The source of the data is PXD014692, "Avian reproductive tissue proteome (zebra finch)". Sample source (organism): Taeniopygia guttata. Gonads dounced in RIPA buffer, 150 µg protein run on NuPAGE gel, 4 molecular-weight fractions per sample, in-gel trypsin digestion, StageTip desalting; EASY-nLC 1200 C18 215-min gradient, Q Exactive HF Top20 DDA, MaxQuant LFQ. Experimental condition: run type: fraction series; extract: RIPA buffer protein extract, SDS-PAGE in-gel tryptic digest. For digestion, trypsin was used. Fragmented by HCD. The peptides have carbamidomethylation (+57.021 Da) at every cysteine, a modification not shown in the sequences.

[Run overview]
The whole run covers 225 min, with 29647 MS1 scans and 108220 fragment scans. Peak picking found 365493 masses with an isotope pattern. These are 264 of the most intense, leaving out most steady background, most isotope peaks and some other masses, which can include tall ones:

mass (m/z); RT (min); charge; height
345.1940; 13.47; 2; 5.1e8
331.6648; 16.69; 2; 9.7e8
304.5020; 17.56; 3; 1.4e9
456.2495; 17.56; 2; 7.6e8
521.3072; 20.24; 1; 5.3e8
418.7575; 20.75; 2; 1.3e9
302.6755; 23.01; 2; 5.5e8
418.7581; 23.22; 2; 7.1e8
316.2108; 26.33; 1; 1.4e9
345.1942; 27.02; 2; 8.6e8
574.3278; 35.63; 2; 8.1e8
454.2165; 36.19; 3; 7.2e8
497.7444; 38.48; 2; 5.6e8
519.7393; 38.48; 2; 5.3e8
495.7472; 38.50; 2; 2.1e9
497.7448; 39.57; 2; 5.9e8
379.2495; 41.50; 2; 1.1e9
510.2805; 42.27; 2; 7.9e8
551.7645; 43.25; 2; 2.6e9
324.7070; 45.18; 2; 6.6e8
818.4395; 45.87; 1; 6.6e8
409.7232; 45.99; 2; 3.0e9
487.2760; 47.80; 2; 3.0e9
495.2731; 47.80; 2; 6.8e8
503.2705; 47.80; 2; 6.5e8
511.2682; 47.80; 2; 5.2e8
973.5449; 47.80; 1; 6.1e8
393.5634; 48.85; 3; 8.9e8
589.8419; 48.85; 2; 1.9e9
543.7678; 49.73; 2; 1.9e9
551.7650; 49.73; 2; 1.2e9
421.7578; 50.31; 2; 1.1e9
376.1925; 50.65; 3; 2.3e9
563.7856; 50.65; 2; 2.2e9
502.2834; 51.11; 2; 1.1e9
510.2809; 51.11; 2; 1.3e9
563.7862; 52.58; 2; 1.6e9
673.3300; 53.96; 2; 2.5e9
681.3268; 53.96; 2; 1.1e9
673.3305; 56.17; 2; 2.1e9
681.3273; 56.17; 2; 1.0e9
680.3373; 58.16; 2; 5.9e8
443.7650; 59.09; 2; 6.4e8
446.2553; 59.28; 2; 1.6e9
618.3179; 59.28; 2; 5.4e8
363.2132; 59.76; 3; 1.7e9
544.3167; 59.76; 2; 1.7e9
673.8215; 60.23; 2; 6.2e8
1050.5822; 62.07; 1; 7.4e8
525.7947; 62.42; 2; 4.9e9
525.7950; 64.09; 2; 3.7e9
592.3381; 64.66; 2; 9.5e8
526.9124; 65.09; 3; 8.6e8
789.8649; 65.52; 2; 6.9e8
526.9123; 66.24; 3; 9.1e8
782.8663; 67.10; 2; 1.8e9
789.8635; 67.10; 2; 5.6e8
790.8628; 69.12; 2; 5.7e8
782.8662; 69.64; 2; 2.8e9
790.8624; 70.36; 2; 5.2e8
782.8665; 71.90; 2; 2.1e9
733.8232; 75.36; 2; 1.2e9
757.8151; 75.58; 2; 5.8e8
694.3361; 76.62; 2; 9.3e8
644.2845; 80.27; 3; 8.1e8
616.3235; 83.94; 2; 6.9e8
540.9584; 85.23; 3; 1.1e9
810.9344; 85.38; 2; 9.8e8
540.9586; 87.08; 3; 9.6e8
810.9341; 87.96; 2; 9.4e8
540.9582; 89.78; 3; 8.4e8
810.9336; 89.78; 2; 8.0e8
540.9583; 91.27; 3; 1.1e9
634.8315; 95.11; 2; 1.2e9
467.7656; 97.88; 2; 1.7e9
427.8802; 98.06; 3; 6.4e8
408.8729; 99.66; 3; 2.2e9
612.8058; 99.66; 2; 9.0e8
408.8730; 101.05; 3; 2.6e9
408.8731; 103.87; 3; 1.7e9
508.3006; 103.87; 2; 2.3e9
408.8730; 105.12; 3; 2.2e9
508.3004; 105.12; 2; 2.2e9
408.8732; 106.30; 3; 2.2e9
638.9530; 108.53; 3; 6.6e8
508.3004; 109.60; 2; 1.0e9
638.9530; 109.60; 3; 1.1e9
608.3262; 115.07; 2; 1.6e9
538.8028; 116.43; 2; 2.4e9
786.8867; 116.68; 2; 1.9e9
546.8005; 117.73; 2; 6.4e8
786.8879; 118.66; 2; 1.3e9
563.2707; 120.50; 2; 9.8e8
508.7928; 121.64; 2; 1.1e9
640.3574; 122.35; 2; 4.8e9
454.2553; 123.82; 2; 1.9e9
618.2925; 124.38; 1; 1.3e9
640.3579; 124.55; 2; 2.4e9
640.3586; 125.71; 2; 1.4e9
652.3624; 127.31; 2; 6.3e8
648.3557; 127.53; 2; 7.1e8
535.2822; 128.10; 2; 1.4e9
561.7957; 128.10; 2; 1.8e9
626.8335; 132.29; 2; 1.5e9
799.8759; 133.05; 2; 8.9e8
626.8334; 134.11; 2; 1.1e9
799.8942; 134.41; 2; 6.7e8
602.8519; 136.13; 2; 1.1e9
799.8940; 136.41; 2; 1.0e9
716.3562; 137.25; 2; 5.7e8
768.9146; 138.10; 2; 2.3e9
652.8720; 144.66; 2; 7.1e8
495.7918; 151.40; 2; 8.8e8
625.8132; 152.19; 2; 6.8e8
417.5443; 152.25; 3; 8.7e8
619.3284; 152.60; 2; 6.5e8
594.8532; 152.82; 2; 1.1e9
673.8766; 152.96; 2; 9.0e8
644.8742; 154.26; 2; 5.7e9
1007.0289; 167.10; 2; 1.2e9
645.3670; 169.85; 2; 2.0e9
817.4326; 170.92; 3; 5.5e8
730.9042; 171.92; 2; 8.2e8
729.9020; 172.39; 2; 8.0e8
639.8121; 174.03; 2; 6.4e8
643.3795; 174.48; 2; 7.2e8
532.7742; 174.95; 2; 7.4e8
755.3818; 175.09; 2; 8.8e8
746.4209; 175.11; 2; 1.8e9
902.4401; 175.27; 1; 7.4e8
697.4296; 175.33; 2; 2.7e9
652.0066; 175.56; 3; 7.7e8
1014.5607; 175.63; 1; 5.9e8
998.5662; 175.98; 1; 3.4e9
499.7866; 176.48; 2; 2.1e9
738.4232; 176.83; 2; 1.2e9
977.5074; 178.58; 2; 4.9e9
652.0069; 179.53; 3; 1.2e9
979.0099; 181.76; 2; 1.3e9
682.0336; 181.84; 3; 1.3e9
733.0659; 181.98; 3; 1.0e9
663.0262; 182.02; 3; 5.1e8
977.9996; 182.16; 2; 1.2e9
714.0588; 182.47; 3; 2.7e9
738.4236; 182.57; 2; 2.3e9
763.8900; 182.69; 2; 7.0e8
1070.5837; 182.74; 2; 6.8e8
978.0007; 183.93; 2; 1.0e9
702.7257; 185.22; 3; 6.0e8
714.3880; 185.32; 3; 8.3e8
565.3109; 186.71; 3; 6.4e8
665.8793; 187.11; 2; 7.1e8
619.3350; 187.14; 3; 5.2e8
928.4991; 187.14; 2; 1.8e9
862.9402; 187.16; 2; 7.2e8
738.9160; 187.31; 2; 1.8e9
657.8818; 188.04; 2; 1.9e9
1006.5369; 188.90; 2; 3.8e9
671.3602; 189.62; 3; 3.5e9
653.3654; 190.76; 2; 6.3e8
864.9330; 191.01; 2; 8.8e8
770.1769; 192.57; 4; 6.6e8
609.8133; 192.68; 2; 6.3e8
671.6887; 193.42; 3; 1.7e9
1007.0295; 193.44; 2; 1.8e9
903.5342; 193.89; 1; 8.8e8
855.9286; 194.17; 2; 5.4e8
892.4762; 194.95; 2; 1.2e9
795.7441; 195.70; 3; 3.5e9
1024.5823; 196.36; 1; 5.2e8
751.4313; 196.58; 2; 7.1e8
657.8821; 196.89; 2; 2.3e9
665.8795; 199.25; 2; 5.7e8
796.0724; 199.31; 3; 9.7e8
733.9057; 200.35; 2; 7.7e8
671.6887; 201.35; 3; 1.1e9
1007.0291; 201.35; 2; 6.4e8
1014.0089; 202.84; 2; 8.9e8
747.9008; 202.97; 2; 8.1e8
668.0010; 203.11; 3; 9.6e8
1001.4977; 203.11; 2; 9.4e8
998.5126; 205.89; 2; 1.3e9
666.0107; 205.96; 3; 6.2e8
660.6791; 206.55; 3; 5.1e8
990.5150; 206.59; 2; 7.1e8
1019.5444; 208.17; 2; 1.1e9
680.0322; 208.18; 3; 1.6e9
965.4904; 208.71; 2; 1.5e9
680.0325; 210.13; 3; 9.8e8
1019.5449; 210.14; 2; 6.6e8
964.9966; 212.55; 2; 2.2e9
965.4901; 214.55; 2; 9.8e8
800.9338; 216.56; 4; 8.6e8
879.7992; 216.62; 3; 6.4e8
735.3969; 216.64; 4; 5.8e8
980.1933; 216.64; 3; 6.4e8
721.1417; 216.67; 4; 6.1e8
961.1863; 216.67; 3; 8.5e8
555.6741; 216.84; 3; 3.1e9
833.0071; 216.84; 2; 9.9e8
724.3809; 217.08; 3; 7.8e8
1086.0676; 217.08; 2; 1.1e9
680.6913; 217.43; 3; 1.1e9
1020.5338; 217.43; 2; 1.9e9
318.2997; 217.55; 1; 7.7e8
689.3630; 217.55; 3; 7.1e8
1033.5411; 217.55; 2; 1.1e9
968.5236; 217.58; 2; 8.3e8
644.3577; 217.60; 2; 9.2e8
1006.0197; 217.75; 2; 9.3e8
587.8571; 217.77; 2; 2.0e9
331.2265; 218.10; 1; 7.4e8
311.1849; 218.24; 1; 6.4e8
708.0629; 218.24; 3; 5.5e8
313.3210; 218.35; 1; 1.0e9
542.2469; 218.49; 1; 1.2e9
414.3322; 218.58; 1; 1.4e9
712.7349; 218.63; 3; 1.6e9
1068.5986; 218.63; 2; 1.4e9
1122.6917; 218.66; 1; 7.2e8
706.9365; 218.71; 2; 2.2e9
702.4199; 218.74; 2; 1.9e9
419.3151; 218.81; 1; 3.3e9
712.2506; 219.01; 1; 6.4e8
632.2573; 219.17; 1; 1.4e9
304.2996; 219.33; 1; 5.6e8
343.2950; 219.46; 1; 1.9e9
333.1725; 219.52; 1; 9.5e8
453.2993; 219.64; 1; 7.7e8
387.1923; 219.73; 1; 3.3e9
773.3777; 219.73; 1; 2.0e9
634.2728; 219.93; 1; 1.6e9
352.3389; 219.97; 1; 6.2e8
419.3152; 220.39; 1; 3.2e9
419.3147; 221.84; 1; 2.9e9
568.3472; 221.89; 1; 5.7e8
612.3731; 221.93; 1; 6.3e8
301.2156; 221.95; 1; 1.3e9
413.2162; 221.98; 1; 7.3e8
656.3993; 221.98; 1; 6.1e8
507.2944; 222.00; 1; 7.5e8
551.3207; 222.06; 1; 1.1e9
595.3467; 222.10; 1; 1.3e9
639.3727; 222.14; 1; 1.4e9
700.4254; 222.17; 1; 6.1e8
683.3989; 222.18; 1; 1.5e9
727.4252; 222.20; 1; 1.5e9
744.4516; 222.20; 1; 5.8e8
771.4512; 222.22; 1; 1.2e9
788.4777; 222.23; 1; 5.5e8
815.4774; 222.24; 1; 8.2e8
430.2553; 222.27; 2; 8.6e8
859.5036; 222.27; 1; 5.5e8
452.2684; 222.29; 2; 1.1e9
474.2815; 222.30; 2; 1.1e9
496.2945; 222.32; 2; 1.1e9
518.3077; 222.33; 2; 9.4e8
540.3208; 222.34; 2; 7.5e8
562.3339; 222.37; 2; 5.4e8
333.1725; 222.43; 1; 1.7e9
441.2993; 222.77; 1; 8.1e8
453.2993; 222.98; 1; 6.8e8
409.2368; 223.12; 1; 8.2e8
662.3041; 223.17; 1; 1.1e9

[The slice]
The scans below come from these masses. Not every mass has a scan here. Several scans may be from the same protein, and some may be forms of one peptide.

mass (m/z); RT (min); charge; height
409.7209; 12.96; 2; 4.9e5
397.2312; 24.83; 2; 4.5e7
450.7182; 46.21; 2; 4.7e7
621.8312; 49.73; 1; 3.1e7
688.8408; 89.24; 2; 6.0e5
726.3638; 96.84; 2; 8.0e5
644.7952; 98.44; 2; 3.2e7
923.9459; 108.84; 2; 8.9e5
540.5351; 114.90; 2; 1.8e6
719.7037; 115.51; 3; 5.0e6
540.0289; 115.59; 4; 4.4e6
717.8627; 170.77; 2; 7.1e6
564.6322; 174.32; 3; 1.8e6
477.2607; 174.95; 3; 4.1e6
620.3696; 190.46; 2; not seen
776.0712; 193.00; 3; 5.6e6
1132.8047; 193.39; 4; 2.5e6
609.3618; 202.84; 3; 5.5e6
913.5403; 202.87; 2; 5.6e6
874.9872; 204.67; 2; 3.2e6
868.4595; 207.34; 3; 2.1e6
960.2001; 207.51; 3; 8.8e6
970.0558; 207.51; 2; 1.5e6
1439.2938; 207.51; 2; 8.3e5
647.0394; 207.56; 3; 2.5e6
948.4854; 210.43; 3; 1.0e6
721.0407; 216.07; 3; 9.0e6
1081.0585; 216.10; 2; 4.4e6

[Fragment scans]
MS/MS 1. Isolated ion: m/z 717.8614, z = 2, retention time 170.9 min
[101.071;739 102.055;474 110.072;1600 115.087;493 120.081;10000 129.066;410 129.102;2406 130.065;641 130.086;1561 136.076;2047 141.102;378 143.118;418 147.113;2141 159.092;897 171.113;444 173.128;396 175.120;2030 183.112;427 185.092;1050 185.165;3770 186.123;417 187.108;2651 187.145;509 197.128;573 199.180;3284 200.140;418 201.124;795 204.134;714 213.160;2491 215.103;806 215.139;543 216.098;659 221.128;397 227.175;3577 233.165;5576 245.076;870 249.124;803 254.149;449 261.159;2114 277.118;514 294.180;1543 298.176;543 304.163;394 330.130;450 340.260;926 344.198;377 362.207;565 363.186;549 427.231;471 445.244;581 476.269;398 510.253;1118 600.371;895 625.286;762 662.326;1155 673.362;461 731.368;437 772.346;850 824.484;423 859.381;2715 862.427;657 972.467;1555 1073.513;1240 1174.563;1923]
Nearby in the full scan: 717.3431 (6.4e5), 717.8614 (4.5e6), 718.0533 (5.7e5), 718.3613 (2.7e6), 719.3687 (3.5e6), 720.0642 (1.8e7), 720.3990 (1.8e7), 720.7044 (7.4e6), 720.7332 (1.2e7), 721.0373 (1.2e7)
Identified fragments: y_1 +K = 147.113, y_2 +F = 294.180, y_4 +SE = 510.253, y_5 +D = 625.286, y_6 +F = 772.346, y_7 +S = 859.381, y_8 +L = 972.467, y_9 +T = 1073.513, y_10 +T = 1174.563, b_2 +LF = 261.159, b_3 +T = 362.207, y_1-H2O = 129.102, y_1-NH3 = 130.086, b_3-H2O = 344.198, b_4-H2O = 445.244, a_2 = 233.165, int(LS-CO) = 173.128, int(LS-H2O) = 183.112, int(TL-CO) = 187.145, int(TL-H2O) = 197.128, int(LS) = 201.124, int(TL) = 215.139, int(FT-CO) = 221.128, int(FT) = 249.124, int(EF) = 277.118, Imm-E = 102.055, Imm-F = 120.081
Call: LFTTLSFDSEFK 0.99

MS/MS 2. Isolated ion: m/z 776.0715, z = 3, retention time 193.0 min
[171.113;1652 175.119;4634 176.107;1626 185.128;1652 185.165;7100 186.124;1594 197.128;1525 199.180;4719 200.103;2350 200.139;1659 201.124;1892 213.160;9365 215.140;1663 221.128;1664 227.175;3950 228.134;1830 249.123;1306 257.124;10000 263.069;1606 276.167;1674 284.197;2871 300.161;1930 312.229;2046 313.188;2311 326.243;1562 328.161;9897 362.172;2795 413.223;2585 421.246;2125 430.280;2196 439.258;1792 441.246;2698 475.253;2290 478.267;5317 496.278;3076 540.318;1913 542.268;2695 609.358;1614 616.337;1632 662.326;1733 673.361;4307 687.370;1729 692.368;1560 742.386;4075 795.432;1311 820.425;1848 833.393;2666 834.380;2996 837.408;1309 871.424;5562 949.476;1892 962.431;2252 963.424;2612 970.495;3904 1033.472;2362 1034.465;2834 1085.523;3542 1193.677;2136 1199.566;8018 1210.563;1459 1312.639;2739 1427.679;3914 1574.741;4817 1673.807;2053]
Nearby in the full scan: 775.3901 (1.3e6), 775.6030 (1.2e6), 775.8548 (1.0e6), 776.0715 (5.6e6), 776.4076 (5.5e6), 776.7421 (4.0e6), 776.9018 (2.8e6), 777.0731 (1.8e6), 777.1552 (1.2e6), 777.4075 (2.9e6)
Identified fragments: y_1 +R = 175.119, y_2 +T = 276.167, y_3 +H = 413.223, y_4 +E = 542.268, y_6 +SL = 742.386, y_7 +E = 871.424, y_8 +V = 970.495, y_9 +D = 1085.523, y_10 +N = 1199.566, y_11 +I = 1312.639, y_12 +D = 1427.679, y_13 +F = 1574.741, y_14 +V = 1673.807, y_14²⁺ = 837.408, b_3 +GAQ = 257.124, b_4 +A = 328.161, b_5 +I = 441.246, b_6 +V = 540.318, int(AIV) = 284.197, int(VIV) = 312.229, int(QAI) = 313.188, int(IVI) = 326.243, int(VFD) = 362.172, int(IVFD) = 475.253
Call: GAQAIVIVFDINDVESLEHTR 0.99

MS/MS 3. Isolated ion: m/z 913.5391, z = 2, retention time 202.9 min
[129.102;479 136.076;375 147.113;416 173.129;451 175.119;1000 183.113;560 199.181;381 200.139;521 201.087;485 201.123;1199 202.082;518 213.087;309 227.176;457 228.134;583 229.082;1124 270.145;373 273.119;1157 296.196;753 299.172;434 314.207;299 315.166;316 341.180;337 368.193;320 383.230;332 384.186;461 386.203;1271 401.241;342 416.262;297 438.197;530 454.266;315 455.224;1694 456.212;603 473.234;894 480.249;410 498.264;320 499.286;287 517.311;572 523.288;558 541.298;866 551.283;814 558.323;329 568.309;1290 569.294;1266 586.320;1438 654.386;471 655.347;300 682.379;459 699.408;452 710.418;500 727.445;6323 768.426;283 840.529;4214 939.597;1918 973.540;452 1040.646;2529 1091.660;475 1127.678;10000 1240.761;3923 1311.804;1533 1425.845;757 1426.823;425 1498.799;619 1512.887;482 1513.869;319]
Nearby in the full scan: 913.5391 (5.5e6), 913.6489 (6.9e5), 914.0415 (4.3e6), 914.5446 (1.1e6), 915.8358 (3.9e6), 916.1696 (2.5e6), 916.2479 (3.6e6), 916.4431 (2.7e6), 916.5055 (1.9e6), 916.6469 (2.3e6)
Identified fragments: y_1 +R = 175.119, y_3 +QL = 416.262, y_4 +T = 517.311, y_6 +PI = 727.445, y_7 +L = 840.529, y_8 +V = 939.597, y_9 +T = 1040.646, y_10 +S = 1127.678, y_11 +I = 1240.761, y_12 +A = 1311.804, y_13 +N = 1425.845, y_14 +S = 1512.887, b_2 +LS = 201.123, b_3 +L = 314.207, b_4 +S = 401.241, b_6 +NA = 586.320, b_7 +I = 699.408, y_6-NH3 = 710.418, b_2-H2O = 183.113, b_3-H2O = 296.196, b_4-H2O = 383.230, b_6-H2O = 568.309, b_6-NH3 = 569.294, b_7-NH3 = 682.379, b_8-H2O = 768.426, a_2 = 173.129, a_6 = 558.323, int(SN) = 202.082, int(SNA) = 273.119, int(NAI) = 299.172, int(LSN) = 315.166, int(LSNA) = 386.203
Call: LSLSNAISTVLPITQLR 0.99

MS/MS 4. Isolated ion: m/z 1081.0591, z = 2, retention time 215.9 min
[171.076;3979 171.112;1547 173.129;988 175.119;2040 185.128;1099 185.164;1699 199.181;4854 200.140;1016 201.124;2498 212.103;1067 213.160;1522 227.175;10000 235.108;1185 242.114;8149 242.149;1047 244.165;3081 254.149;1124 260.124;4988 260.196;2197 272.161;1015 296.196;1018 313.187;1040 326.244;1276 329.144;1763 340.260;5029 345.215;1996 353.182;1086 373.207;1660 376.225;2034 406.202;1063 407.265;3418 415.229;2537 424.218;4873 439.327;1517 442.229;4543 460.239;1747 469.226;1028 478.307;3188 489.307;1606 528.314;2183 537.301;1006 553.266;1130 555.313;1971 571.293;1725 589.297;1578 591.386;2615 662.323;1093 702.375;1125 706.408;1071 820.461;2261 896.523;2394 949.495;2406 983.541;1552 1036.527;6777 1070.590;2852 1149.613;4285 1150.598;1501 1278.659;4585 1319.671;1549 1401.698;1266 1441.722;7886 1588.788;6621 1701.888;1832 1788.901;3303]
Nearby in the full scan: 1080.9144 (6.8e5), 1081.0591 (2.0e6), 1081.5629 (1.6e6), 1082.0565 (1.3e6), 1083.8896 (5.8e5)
Identified fragments: y_2 +IK = 260.196, y_3 +F = 407.265, y_4 +A = 478.307, y_5 +L = 591.386, y_6 +D = 706.408, y_7 +N = 820.461, y_8 +E = 949.495, y_9 +S = 1036.527, y_10 +L = 1149.613, y_11 +E = 1278.659, y_12 +Y = 1441.722, y_13 +F = 1588.788, y_14 +L = 1701.888, y_15 +S = 1788.901, b_3 +STA = 260.124, b_4 +I = 373.207, b_5 +S = 460.239, b_2-H2O = 171.076, b_3-H2O = 242.114, b_5-H2O = 442.229, b_6-H2O = 555.313, b_7-H2O = 702.375, a_4 = 345.215, int(IS-CO) = 173.129, int(AI) = 185.128, int(IS) = 201.124, int(AIS-H2O) = 254.149, int(AIS) = 272.161, int(LFYE) = 553.266
Call: STAISLFYELSENDLAFIK 0.99

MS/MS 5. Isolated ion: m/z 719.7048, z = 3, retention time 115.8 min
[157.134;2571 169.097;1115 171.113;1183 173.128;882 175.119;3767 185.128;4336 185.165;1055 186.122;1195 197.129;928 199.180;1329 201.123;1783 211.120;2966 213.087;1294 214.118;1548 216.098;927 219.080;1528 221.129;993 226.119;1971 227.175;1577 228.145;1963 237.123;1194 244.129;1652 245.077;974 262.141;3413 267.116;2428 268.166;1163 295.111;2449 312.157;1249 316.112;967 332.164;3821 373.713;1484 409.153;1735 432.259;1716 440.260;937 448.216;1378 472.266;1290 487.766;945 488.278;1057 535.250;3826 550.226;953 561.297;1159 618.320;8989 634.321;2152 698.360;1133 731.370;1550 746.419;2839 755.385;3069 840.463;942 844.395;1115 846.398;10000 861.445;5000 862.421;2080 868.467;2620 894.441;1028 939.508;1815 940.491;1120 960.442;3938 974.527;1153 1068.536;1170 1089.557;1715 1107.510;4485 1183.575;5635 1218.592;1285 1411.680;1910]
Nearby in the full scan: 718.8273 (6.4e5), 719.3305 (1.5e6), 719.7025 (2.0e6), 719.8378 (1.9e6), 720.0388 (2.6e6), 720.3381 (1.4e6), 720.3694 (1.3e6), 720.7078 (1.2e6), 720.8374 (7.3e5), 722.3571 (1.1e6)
Identified fragments: y_1 +R = 175.119, y_4 +VSA = 432.259, y_5 +E = 561.297, y_6 +G = 618.320, y_7 +K = 746.419, y_7²⁺ = 373.713, y_8 +D = 861.445, y_9 +I = 974.527, y_9²⁺ = 487.766, y_10 +D = 1089.557, y_11 +E = 1218.592, b_2 +AR = 228.145, b_4 +PF = 472.266, b_6 +PE = 698.360, b_7 +G = 755.385, b_8 +L = 868.467, b_9 +A = 939.508, b_10 +E = 1068.536, b_11 +D = 1183.575, b_13 +ID = 1411.680, b_2-NH3 = 211.120, int(AED) = 316.112
Call: ARPFPEGLAEDIDKGEVSAR 0.99
Another precursor seems to contribute: LAM[Oxidation]FNPDVSWDK/2 at m/z 719.84, with b_2 = 185.128, y_2 = 262.141, b_3 = 332.164, y_3 = 448.216, y_4 = 535.250, y_5 = 634.321, y_7 = 846.398, y_8 = 960.442, y_9 = 1107.510

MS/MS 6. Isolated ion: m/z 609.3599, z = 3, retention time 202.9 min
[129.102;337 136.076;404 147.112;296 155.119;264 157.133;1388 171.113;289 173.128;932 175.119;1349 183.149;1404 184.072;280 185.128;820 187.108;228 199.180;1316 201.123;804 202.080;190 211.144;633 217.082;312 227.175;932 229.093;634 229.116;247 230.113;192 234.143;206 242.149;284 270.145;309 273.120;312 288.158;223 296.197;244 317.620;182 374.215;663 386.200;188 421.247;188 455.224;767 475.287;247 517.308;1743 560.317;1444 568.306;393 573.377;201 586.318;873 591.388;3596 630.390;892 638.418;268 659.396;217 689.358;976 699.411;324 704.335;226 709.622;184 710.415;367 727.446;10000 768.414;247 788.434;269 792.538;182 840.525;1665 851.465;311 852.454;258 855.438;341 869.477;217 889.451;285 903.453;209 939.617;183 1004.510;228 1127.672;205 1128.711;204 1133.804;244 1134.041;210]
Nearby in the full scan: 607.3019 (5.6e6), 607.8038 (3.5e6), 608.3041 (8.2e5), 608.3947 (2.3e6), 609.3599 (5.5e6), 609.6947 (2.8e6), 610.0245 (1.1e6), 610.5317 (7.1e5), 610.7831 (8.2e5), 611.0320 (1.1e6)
The same neutral mass as scan 3, at another charge and at about the same time. Recurring here: scan 3's b_2, b_6, b_7, y_1, y_4, y_6, y_7 and y_10.
Identified fragments: y_1 +R = 175.119, y_4 +TQL = 517.308, y_5 +I = 630.390, y_6 +P = 727.446, y_7 +L = 840.525, y_10 +STV = 1127.672, b_2 +LS = 201.123, b_6 = 586.318, b_7 +I = 699.411, y_6-NH3 = 710.415, b_3-H2O = 296.197, b_6-H2O = 568.306, b_8-H2O = 768.414, b_9-H2O = 869.477, a_2 = 173.128, int(AI-CO) = 157.133, int(LP-CO) = 183.149, int(SN-H2O) = 184.072, int(AI) = 185.128, int(SN) = 202.080, int(LP) = 211.144, int(TQ) = 230.113, int(QL) = 242.149, int(SNA) = 273.120, int(LSNA) = 386.200
Call: LSLSNAISTVLPITQLR 0.99

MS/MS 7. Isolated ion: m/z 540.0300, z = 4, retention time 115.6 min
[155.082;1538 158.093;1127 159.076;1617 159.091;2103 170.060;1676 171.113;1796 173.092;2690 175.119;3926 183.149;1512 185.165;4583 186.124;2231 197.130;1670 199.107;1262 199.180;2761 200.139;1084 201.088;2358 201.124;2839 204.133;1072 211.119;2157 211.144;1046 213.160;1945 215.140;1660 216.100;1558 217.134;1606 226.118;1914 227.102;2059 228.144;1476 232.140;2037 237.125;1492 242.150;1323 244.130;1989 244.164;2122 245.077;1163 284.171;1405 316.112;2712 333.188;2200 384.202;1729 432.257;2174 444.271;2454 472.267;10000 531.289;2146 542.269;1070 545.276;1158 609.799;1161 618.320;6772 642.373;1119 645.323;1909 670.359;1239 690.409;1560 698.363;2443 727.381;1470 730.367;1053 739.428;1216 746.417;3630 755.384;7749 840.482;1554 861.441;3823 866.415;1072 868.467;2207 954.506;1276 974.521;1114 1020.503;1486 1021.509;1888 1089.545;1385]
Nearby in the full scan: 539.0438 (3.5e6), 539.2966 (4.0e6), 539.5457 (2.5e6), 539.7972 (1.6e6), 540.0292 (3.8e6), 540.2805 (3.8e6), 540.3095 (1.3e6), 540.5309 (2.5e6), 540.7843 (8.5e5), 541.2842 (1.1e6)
The same neutral mass as scan 5, at another charge and at about the same time. Shared peaks include scan 5's b_8, y_1, y_4, y_6, y_7, y_8, y_9 and y_10.
Identified fragments: y_1 +R = 175.119, y_3 +SA = 333.188, y_4 +V = 432.257, y_6 +GE = 618.320, y_7 +K = 746.417, y_8 +D = 861.441, y_9 +I = 974.521, y_10 +D = 1089.545, y_10²⁺ = 545.276, y_11²⁺ +E = 609.799, y_12²⁺ +A = 645.323, y_14²⁺ +GL = 730.367, b_2 +AR = 228.144, b_4 +PF = 472.267, b_6 +PE = 698.363, b_7 +G = 755.384, b_8 +L = 868.467, y_1-NH3 = 158.093, b_2-NH3 = 211.119, a_4 = 444.271, int(SA) = 159.076, int(GL) = 171.113, int(AE-CO) = 173.092, int(KG) = 186.124, int(PE-CO) = 199.107, int(AE) = 201.088, int(PE) = 227.102, int(GLA) = 242.150, int(DK) = 244.130, int(ED) = 245.077, int(AED) = 316.112
Call: ARPFPEGLAEDIDKGEVSAR 0.99

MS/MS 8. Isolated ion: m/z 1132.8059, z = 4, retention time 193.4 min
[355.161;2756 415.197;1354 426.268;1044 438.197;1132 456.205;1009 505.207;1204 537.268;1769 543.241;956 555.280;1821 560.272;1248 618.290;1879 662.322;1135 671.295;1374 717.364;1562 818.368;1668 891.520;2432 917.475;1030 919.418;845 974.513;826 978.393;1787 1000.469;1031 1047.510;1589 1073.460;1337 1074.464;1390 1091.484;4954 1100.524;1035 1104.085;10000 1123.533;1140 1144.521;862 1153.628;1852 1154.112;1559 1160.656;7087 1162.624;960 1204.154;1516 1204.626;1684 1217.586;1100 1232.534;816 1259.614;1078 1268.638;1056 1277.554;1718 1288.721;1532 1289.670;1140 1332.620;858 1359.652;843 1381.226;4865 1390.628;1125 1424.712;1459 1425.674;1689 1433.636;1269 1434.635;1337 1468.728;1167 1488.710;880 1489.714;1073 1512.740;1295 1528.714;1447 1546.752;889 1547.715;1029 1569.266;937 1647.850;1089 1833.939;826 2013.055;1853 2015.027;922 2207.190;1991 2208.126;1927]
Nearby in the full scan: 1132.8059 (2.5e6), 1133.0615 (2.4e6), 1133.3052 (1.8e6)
Identified fragments: y_8 = 891.520, y_11 +PAT = 1160.656, y_15 = 1647.850, y_16 +W = 1833.939, y_16²⁺ = 917.475, y_19 +PYL = 2207.190, y_19²⁺ = 1104.085, y_20²⁺ +V = 1153.628, y_21²⁺ +T = 1204.154, y_24²⁺ +PEQ = 1381.226, y_25²⁺ +S = 1424.712, y_28²⁺ +DSS = 1569.266, b_5 = 543.241, b_6 +Q = 671.295, b_7 +F = 818.368, b_8 +C = 978.393, b_9 +I = 1091.484, b_10 +W = 1277.554, b_11 +L = 1390.628, b_9-H2O = 1073.460, b_9-NH3 = 1074.464, int(PEQ) = 355.161, int(WLD) = 415.197, int(PEQTV) = 555.280
Call: VQADEQFCIWLDSSSPEQTVPYLWTEEKPATPIGQAIHR selected as M+1 0.90

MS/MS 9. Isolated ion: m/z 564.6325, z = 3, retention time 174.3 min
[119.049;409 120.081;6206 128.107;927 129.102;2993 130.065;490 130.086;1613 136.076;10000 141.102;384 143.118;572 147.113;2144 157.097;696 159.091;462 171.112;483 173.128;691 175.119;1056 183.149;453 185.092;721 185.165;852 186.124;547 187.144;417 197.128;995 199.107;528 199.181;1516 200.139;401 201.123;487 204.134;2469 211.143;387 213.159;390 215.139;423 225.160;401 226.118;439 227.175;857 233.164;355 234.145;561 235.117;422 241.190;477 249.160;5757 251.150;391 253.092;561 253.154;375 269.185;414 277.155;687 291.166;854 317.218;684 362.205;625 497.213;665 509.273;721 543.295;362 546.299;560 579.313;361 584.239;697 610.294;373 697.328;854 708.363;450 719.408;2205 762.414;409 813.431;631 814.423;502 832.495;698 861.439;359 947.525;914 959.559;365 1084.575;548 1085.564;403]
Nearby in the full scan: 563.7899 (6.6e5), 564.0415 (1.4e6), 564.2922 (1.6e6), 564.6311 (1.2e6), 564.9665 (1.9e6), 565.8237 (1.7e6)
Identified fragments: y_1 +K = 147.113, y_2 +S = 234.145, y_3 +G = 291.166, y_4 +A = 362.205, y_5 +F = 509.273, y_7 +PL = 719.408, y_8 +I = 832.495, y_9 +D = 947.525, y_10 +H = 1084.575, y_13²⁺ +SPF = 708.363, b_2 +YI = 277.155, y_1-H2O = 129.102, y_1-NH3 = 130.086, a_2 = 249.160, int(SP-CO) = 157.097, int(IS-CO) = 173.128, int(IP-CO) = 183.149, int(SP) = 185.092, int(IS) = 201.123, int(IP) = 211.143, int(HD) = 253.092, int(PFHD) = 497.213, int(PFHDI) = 610.294, Imm-F = 120.081, Imm-Y = 136.076
Call: YISPFHDIPLFAGSK 0.99

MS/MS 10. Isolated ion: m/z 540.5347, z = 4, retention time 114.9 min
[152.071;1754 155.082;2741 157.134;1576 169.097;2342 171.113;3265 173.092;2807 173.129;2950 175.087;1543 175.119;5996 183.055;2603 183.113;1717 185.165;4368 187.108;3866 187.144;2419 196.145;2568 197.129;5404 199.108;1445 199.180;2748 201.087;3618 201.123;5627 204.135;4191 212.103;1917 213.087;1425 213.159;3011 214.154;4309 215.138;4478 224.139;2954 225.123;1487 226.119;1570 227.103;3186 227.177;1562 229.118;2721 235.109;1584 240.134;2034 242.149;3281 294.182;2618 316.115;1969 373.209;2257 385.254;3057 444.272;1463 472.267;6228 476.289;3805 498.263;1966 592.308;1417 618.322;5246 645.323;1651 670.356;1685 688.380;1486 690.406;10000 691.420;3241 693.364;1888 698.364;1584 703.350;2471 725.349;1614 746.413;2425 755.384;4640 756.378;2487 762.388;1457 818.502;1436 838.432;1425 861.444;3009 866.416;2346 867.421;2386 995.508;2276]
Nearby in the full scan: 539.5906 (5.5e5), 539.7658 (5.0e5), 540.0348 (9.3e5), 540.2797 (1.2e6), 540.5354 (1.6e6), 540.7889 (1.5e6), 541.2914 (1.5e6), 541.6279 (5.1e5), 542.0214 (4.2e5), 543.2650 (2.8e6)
Identified fragments: y_1 +R = 175.119, y_6 = 618.322, y_7 +K = 746.413, y_8 +D = 861.444, y_12²⁺ = 645.323, b_4 = 472.267, b_6 +PE = 698.364, b_7 +G = 755.384, a_4 = 444.272
Call: ARPFPEGLAEDIDKGEVSAR selected as M+2 0.90

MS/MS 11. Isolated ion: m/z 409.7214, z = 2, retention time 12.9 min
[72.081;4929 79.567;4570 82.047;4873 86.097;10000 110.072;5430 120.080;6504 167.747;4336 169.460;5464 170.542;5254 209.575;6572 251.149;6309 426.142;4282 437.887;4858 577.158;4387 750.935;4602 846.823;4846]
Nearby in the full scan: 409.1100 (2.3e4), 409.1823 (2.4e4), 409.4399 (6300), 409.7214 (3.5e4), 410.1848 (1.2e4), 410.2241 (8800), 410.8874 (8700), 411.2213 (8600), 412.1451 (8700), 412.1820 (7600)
Identified fragments: b_2 +HL = 251.149, Imm-L/I = 86.097, Imm-H = 110.072
Call: HLQHAGR 0.60

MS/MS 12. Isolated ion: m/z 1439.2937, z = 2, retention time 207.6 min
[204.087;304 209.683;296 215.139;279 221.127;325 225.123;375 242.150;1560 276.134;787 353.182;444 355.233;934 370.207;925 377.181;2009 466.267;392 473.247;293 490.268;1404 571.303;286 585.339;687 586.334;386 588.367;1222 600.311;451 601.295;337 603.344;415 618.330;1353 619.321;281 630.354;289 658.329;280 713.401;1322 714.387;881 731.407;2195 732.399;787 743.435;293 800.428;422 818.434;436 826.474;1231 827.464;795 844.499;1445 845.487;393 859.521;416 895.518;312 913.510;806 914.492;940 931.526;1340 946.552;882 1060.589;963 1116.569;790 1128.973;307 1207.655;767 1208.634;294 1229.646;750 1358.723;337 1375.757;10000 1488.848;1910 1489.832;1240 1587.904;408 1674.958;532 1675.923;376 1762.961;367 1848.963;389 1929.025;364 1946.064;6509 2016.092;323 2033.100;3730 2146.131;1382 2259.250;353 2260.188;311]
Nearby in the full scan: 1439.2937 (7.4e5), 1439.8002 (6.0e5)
Identified fragments: y_5 = 588.367, y_8 +GTI = 859.521, y_9 +S = 946.552, y_10 +N = 1060.589, y_11 +F = 1207.655, y_13 +PA = 1375.757, y_14 +I = 1488.848, y_15 +V = 1587.904, y_16 +S = 1674.958, y_19 +PSS = 1946.064, y_20 +S = 2033.100, y_22 +LL = 2259.250, b_3 +TFQ = 377.181, b_4 +L = 490.268, b_5 +Q = 618.330, b_6 +L = 731.407, b_7 +L = 844.499, b_8 +S = 931.526, y_13-NH3 = 1358.723, y_19-NH3 = 1929.025, y_20-NH3 = 2016.092, b_4-NH3 = 473.247, b_5-H2O = 600.311, b_5-NH3 = 601.295, b_6-H2O = 713.401, b_6-NH3 = 714.387, b_7-H2O = 826.474, b_7-NH3 = 827.464, b_8-H2O = 913.510, b_8-NH3 = 914.492, a_2 = 221.127, int(TI) = 215.139, int(QL) = 242.150, int(FQ) = 276.134, int(LQL) = 355.233, int(QLQ) = 370.207
Call: TFQLQLLSPSSSVIPAFNSGTITQVIK selected as M+1 0.99

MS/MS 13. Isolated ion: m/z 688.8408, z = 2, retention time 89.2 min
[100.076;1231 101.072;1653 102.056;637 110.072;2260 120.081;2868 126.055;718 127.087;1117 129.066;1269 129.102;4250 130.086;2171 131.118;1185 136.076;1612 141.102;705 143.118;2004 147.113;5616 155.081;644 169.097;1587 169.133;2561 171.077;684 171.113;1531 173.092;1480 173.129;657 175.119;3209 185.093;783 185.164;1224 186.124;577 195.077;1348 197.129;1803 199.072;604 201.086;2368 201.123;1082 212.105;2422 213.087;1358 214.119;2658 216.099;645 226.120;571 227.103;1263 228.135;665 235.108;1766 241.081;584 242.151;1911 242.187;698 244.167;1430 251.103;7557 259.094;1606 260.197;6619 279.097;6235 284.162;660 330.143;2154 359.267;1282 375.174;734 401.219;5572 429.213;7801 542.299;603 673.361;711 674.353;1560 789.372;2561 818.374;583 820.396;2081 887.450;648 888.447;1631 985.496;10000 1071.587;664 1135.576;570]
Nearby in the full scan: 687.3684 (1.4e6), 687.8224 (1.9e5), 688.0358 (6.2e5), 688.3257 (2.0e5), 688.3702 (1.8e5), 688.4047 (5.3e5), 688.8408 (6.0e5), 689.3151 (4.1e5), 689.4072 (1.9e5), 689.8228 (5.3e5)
Identified fragments: y_1 +R = 175.119, y_5 = 674.353, y_6 +D = 789.372, y_7 +V = 888.447, y_8 +P = 985.496, b_2 +DY = 279.097, a_2 = 251.103, Imm-Q = 101.072, Imm-E = 102.056, Imm-Y = 136.076
Call: DYIPVDQEELR 0.90

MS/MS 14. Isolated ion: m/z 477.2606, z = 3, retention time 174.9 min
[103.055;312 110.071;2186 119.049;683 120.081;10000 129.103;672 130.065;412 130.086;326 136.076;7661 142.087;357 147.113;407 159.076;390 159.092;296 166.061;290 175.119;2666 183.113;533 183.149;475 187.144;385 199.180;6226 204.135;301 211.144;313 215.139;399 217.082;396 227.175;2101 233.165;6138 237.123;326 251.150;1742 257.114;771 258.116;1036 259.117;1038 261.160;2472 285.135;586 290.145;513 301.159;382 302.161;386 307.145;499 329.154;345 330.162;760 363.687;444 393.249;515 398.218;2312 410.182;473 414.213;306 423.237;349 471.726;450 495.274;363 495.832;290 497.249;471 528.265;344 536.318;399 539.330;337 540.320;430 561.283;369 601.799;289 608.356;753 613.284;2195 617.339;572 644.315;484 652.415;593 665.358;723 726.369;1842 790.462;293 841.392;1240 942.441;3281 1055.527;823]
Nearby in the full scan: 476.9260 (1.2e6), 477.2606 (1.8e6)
Identified fragments: y_1 +R = 175.119, y_2 +D = 290.145, y_4 +HW = 613.284, y_4²⁺ = 307.145, y_5 +L = 726.369, y_5²⁺ = 363.687, y_6 +D = 841.392, y_7 +T = 942.441, y_7²⁺ = 471.726, y_8 +L = 1055.527, y_8²⁺ = 528.265, y_9²⁺ +F = 601.799, b_2 +IL = 227.175, a_2 = 199.180, int(LT-CO) = 187.144, int(LT) = 215.139, int(TD) = 217.082, int(LF-CO) = 233.165, int(LH) = 251.150, int(LF) = 261.160, Imm-H = 110.071, Imm-F = 120.081, Imm-W = 159.092
Call: ILFLTDLHWDR selected as M+1 0.99

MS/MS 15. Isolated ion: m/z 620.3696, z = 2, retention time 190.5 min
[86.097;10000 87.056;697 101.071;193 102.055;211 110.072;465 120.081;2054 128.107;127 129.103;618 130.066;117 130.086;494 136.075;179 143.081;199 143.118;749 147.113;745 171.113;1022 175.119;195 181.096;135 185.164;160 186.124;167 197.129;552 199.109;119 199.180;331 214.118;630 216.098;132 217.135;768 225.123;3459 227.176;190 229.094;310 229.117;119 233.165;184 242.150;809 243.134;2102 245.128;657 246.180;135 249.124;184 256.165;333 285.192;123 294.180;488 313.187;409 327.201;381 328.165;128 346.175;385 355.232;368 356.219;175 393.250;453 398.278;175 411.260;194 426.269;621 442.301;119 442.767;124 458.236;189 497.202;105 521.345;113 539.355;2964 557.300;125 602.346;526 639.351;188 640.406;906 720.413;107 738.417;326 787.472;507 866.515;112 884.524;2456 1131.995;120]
Identified fragments: y_1 +K = 147.113, y_2 +V = 246.180, y_4 +PV = 442.301, y_5 +P = 539.355, y_6 +T = 640.406, y_7 +F = 787.472, y_8 +P = 884.524, y_8²⁺ = 442.767, b_2 +[Acetyl]-SI = 243.134, b_3 +L = 356.219, y_1-H2O = 129.103, y_1-NH3 = 130.086, y_8-H2O = 866.515, b_2-H2O = 225.123, a_1 = 102.055, int(TP-CO) = 171.113, int(TP-H2O) = 181.096, int(PV) = 197.129, int(TP) = 199.109, int(IL-CO) = 199.180, int(PF-CO) = 217.135, int(IL) = 227.176, int(PF) = 245.128, int(FT) = 249.124, int(PPV) = 294.180, int(PFT-H2O) = 328.165, int(PFT) = 346.175, int(PPVV) = 393.250, int(PFTPPV) = 639.351, Imm-L/I = 86.097, Imm-F = 120.081
Call: [Acetyl]-SILPFTPPVVK 0.99

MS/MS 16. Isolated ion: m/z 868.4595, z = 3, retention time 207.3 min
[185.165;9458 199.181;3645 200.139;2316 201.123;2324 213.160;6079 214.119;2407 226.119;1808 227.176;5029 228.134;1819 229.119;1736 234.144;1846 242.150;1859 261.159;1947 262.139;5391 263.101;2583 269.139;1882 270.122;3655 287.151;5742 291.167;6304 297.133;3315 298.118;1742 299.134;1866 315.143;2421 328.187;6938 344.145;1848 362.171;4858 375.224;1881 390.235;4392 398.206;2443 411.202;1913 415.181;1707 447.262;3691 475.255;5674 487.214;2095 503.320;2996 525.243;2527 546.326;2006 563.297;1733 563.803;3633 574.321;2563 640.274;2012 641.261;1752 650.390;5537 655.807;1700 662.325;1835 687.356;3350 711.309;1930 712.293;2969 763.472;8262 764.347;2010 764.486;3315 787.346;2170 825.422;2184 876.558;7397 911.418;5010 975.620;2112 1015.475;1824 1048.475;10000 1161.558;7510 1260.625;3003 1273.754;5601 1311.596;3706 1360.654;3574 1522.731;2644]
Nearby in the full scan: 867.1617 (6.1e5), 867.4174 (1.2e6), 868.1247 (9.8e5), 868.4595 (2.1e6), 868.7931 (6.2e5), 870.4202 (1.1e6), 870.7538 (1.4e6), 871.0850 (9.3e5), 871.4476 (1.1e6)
Identified fragments: y_2 +SK = 234.144, y_3 +G = 291.167, y_4 +V = 390.235, y_5 +L = 503.320, y_6 +F = 650.390, y_7 +L = 763.472, y_8 +I = 876.558, y_9 +V = 975.620, y_12 +PSN = 1273.754, b_2 +QW = 315.143, b_2-H2O = 297.133, b_2-NH3 = 298.118, b_3-NH3 = 411.202, b_4-H2O = 525.243, b_5-H2O = 640.274, b_5-NH3 = 641.261, b_6-H2O = 711.309, b_6-NH3 = 712.293, b_11-NH3 = 1311.596, b_11-H2O²⁺ = 655.807, a_2 = 287.151, int(PSN) = 299.134, int(LDD) = 344.145, int(PSNV) = 398.206, int(LDDA) = 415.181, int(KEND) = 487.214
Call: QWLDDALKENDPSNVILFLVGSK selected as M+2 0.85

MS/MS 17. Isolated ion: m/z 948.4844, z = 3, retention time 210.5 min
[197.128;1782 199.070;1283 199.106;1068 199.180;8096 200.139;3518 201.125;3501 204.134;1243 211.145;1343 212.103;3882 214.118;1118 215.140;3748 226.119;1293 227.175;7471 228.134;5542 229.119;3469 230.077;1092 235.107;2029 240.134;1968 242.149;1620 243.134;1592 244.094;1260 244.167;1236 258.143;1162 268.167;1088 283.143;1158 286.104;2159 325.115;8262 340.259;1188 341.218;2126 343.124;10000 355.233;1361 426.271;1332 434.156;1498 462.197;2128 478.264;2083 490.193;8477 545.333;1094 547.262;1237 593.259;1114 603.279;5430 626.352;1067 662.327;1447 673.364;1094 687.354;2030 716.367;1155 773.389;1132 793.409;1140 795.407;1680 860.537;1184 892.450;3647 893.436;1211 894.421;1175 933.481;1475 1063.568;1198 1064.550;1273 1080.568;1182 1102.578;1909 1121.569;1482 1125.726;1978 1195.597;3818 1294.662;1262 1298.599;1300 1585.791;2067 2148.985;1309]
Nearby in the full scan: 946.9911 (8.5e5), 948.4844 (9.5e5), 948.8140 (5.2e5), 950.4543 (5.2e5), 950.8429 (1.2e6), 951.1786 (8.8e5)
Identified fragments: y_10 = 1080.568, y_11 +D = 1195.597, y_12 +V = 1294.662, y_15 +PGH = 1585.791, y_15²⁺ = 793.409, y_17²⁺ +DS = 894.421, y_20²⁺ +NLI = 1064.550, b_2 +[Delta:H(2)C(2)]-DG = 199.070, b_3 +S = 286.104, b_4 +G = 343.124, b_5 +F = 490.193, b_6 +L = 603.279, b_7 +I = 716.367, b_4-H2O = 325.115, a_5 = 462.197, int(LIN) = 341.218
Call: [Delta:H(2)C(2)]-DGSGFLINLIDSPGHVDFSSEVTAALR 0.40

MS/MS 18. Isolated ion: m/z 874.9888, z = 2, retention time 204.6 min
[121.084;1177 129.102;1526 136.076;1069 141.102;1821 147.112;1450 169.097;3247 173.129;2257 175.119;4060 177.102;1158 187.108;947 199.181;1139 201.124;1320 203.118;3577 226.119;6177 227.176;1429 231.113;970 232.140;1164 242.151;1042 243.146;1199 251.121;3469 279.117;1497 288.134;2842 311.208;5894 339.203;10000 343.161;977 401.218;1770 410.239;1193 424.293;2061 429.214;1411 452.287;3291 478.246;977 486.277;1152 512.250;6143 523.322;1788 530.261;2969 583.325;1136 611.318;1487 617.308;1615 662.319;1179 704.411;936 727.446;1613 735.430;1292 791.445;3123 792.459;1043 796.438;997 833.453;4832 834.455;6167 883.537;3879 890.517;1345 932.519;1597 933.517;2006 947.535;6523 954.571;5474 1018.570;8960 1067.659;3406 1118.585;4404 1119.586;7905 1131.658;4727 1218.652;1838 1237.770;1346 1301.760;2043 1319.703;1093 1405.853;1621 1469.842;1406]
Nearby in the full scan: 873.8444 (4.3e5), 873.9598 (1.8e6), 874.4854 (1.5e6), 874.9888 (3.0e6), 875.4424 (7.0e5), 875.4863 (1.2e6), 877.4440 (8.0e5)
Identified fragments: none made
Call: not identified

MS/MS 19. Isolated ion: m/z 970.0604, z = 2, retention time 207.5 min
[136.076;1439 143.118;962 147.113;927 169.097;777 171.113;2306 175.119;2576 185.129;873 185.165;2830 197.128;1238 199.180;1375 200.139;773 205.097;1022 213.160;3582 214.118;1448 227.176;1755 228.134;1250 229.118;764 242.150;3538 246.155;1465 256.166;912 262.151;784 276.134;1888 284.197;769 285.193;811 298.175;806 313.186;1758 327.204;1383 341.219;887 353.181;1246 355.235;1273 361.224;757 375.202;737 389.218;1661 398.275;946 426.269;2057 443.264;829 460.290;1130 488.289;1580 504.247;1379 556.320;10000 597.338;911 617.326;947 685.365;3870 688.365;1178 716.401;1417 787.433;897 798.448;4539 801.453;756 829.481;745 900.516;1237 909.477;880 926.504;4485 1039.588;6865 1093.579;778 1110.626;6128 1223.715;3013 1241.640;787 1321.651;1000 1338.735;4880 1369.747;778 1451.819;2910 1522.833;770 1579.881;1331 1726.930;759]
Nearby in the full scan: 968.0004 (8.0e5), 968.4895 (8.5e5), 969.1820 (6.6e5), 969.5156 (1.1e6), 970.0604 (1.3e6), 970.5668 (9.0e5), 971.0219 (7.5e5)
Identified fragments: y_1 +R = 175.119, y_2 +A = 246.155, y_5 +PNV = 556.320, y_6 +E = 685.365, y_7 +L = 798.448, y_8 +Q = 926.504, y_9 +L = 1039.588, y_10 +A = 1110.626, y_11 +L = 1223.715, y_12 +D = 1338.735, y_13 +L = 1451.819, y_15 +GA = 1579.881, y_16 +F = 1726.930, b_2 +VL = 213.160, b_5 +FGA = 488.289, b_7 +LD = 716.401, b_8 +L = 829.481, b_9 +A = 900.516, y_8-NH3 = 909.477, a_2 = 185.165, a_5 = 460.290, int(VA-CO) = 143.118, int(VA) = 171.113, int(AL) = 185.129, int(FG) = 205.097, int(NV) = 214.118, int(LD) = 229.118, int(LQ) = 242.150, int(FGA) = 276.134, int(ALQ) = 313.186, int(LQL) = 355.235, int(LFGA) = 389.218, int(LALQ) = 426.269
Call: VLFGALDLALQLEPNVAR 0.90

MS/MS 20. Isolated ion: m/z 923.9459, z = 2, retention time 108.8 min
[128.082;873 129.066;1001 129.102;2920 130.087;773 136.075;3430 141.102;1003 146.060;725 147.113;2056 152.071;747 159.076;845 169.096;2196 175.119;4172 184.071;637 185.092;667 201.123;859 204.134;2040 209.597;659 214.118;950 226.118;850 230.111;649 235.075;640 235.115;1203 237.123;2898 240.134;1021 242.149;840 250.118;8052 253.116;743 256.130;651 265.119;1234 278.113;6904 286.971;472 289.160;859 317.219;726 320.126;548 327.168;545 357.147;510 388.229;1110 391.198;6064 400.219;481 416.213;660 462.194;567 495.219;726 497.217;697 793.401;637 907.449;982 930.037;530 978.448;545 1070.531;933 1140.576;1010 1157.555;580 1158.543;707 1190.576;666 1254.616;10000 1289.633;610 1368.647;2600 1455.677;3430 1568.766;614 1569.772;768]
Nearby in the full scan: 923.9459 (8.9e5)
Identified fragments: y_1 +R = 175.119, y_2 +N = 289.160, y_3 +V = 388.229, y_7 = 907.449, y_8 +Y = 1070.531, y_9 +S = 1157.555, y_10 +P = 1254.616, y_11 +N = 1368.647, y_12 +S = 1455.677, y_13 +L = 1568.766, b_2 +NY = 278.113, b_3 +L = 391.198, a_2 = 250.118, int(PS) = 185.092, int(LS) = 201.123, int(VN) = 214.118, int(NPSY) = 462.194, Imm-Y = 136.075, y_13 isotope = 1569.772
Call: NYLSNPSYNYEIVNR selected as M+1 0.99

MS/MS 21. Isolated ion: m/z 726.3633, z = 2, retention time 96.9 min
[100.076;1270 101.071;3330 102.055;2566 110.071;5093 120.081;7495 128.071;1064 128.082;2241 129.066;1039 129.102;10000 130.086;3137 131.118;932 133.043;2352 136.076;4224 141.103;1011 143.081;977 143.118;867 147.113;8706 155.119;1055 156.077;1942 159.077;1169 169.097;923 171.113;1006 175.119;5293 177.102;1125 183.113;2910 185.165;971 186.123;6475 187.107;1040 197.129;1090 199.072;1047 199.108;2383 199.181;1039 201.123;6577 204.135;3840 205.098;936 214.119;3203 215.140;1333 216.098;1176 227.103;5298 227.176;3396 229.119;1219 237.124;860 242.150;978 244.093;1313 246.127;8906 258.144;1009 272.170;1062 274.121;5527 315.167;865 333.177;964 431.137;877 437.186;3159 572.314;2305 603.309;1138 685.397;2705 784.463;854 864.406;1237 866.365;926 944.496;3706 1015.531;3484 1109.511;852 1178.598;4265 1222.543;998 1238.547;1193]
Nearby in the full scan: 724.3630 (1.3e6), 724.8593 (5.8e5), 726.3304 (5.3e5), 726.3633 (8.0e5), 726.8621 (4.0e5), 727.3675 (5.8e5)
Identified fragments: y_1 +R = 175.119, y_2 +P = 272.170, y_5 +TAQ = 572.314, y_6 +L = 685.397, y_7 +V = 784.463, y_8 +C = 944.496, y_9 +A = 1015.531, y_10 +Y = 1178.598, b_2 +CL = 274.121, b_3 +Y = 437.186, a_1 = 133.043, a_2 = 246.127, Imm-Q = 101.071, Imm-Y = 136.076
Call: CLYACVLTAQPR 0.99

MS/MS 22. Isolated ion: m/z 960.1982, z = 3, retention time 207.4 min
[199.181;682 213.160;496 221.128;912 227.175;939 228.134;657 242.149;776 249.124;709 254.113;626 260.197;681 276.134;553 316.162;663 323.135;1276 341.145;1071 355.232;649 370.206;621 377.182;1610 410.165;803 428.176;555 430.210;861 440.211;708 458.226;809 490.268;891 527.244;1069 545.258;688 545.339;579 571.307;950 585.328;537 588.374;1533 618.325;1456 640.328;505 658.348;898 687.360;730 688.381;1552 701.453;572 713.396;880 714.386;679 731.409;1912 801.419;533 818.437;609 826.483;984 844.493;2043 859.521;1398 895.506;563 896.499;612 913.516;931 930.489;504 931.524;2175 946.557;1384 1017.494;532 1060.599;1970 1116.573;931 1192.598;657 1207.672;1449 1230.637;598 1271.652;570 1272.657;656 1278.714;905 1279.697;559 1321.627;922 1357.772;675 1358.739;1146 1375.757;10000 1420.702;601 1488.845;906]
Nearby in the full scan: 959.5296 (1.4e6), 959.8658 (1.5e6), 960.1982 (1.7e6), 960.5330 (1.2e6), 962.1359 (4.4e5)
Identified fragments: y_2 +IK = 260.197, y_5 +TQV = 588.374, y_6 +I = 701.453, y_8 +GT = 859.521, y_9 +S = 946.557, y_10 +N = 1060.599, y_11 +F = 1207.672, y_12 +A = 1278.714, y_13 +P = 1375.757, y_13²⁺ = 688.381, y_14 +I = 1488.845, b_2 +TF = 249.124, b_3 +Q = 377.182, b_4 +L = 490.268, b_5 +Q = 618.325, b_6 +L = 731.409, b_7 +L = 844.493, b_8 +S = 931.524, y_13-NH3 = 1358.739, b_6-H2O = 713.396, b_6-NH3 = 714.386, b_7-H2O = 826.483, b_8-H2O = 913.516, b_12-H2O = 1271.652, b_12-NH3 = 1272.657, a_2 = 221.128, int(LL-CO) = 199.181, int(VI) = 213.160, int(LL) = 227.175, int(QV) = 228.134, int(QL) = 242.149, int(FQ) = 276.134, int(LQL) = 355.232, int(QLQ) = 370.206, int(PAFN) = 430.210, int(PSSSV) = 458.226, int(PSSSVI) = 571.307
Call: TFQLQLLSPSSSVIPAFNSGTITQVIK selected as M+2 0.99

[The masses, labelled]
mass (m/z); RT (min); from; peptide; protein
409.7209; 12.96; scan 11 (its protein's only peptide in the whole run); HLQHAGR (uncertain); RSU1, if the peptide is right (rests on one peptide)
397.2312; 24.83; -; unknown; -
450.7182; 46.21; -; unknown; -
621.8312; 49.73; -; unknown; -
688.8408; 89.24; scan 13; DYIPVDQEELR; DYNC1H1
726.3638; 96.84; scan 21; CLYACVLTAQPR; EEF2
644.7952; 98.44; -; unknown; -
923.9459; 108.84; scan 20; NYLSNPSYNYEIVNR selected as M+1; DYNC1H1
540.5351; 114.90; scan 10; ARPFPEGLAEDIDKGEVSAR selected as M+2; EEF2
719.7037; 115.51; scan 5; ARPFPEGLAEDIDKGEVSAR; EEF2
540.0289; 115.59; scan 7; ARPFPEGLAEDIDKGEVSAR; EEF2
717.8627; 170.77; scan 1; LFTTLSFDSEFK; DYNC1H1
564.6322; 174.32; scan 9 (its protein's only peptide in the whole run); YISPFHDIPLFAGSK; PPA2 (rests on one peptide)
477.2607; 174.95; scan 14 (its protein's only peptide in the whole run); ILFLTDLHWDR selected as M+1; SMPD1 (rests on one peptide)
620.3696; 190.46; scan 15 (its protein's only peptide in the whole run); [Acetyl]-SILPFTPPVVK; SMAD2 (rests on one peptide)
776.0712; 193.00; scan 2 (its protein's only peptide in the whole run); GAQAIVIVFDINDVESLEHTR; RAB34 (rests on one peptide)
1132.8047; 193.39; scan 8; VQADEQFCIWLDSSSPEQTVPYLWTEEKPATPIGQAIHR selected as M+1; DYNC1H1
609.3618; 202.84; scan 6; LSLSNAISTVLPITQLR; DYNC1H1
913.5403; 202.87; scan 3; LSLSNAISTVLPITQLR; DYNC1H1
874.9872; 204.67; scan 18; unknown; -
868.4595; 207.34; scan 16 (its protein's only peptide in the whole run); QWLDDALKENDPSNVILFLVGSK selected as M+2; RAB34 (rests on one peptide)
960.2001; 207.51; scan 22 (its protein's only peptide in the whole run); TFQLQLLSPSSSVIPAFNSGTITQVIK selected as M+2; AP1G1 (rests on one peptide)
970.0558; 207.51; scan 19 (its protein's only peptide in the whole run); VLFGALDLALQLEPNVAR; SMPD1 (rests on one peptide)
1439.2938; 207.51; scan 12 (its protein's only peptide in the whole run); TFQLQLLSPSSSVIPAFNSGTITQVIK selected as M+1; AP1G1 (rests on one peptide)
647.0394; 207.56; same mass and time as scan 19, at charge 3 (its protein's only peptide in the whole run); VLFGALDLALQLEPNVAR; SMPD1 (rests on one peptide)
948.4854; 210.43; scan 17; [Delta:H(2)C(2)]-DGSGFLINLIDSPGHVDFSSEVTAALR (only a guess); EEF2, if the peptide is right
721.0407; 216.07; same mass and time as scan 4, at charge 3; STAISLFYELSENDLAFIK; EEF2
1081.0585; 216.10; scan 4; STAISLFYELSENDLAFIK; EEF2

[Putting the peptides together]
- Scans 1, 3, 6, 8, 13 and 20: 5 peptides of Dynein heavy chain, cytosolic (DYNC1H1, H0ZRE3). These scans cover residues 2543-2553, 3033-3047, 3614-3652, 3935-3946 and 4238-4254 of its 4309 residues.
- Scans 2 and 16: 2 peptides of RAB34, member RAS oncogene family (RAB34, H0Z6X9). These scans cover residues 167-210 of its 303 residues.
- Scans 4, 5, 7, 10 and 21: 3 peptides of Elongation factor 2 (EEF2, A0A674GS54). These scans cover residues 77-95, 611-630 and 733-744 of its 863 residues. Scan 17 may belong here too.
- Scans 14 and 19: 2 peptides of Sphingomyelin phosphodiesterase (SMPD1, A0A674HLG5). These scans cover residues 75-92 and 182-192 of its 622 residues.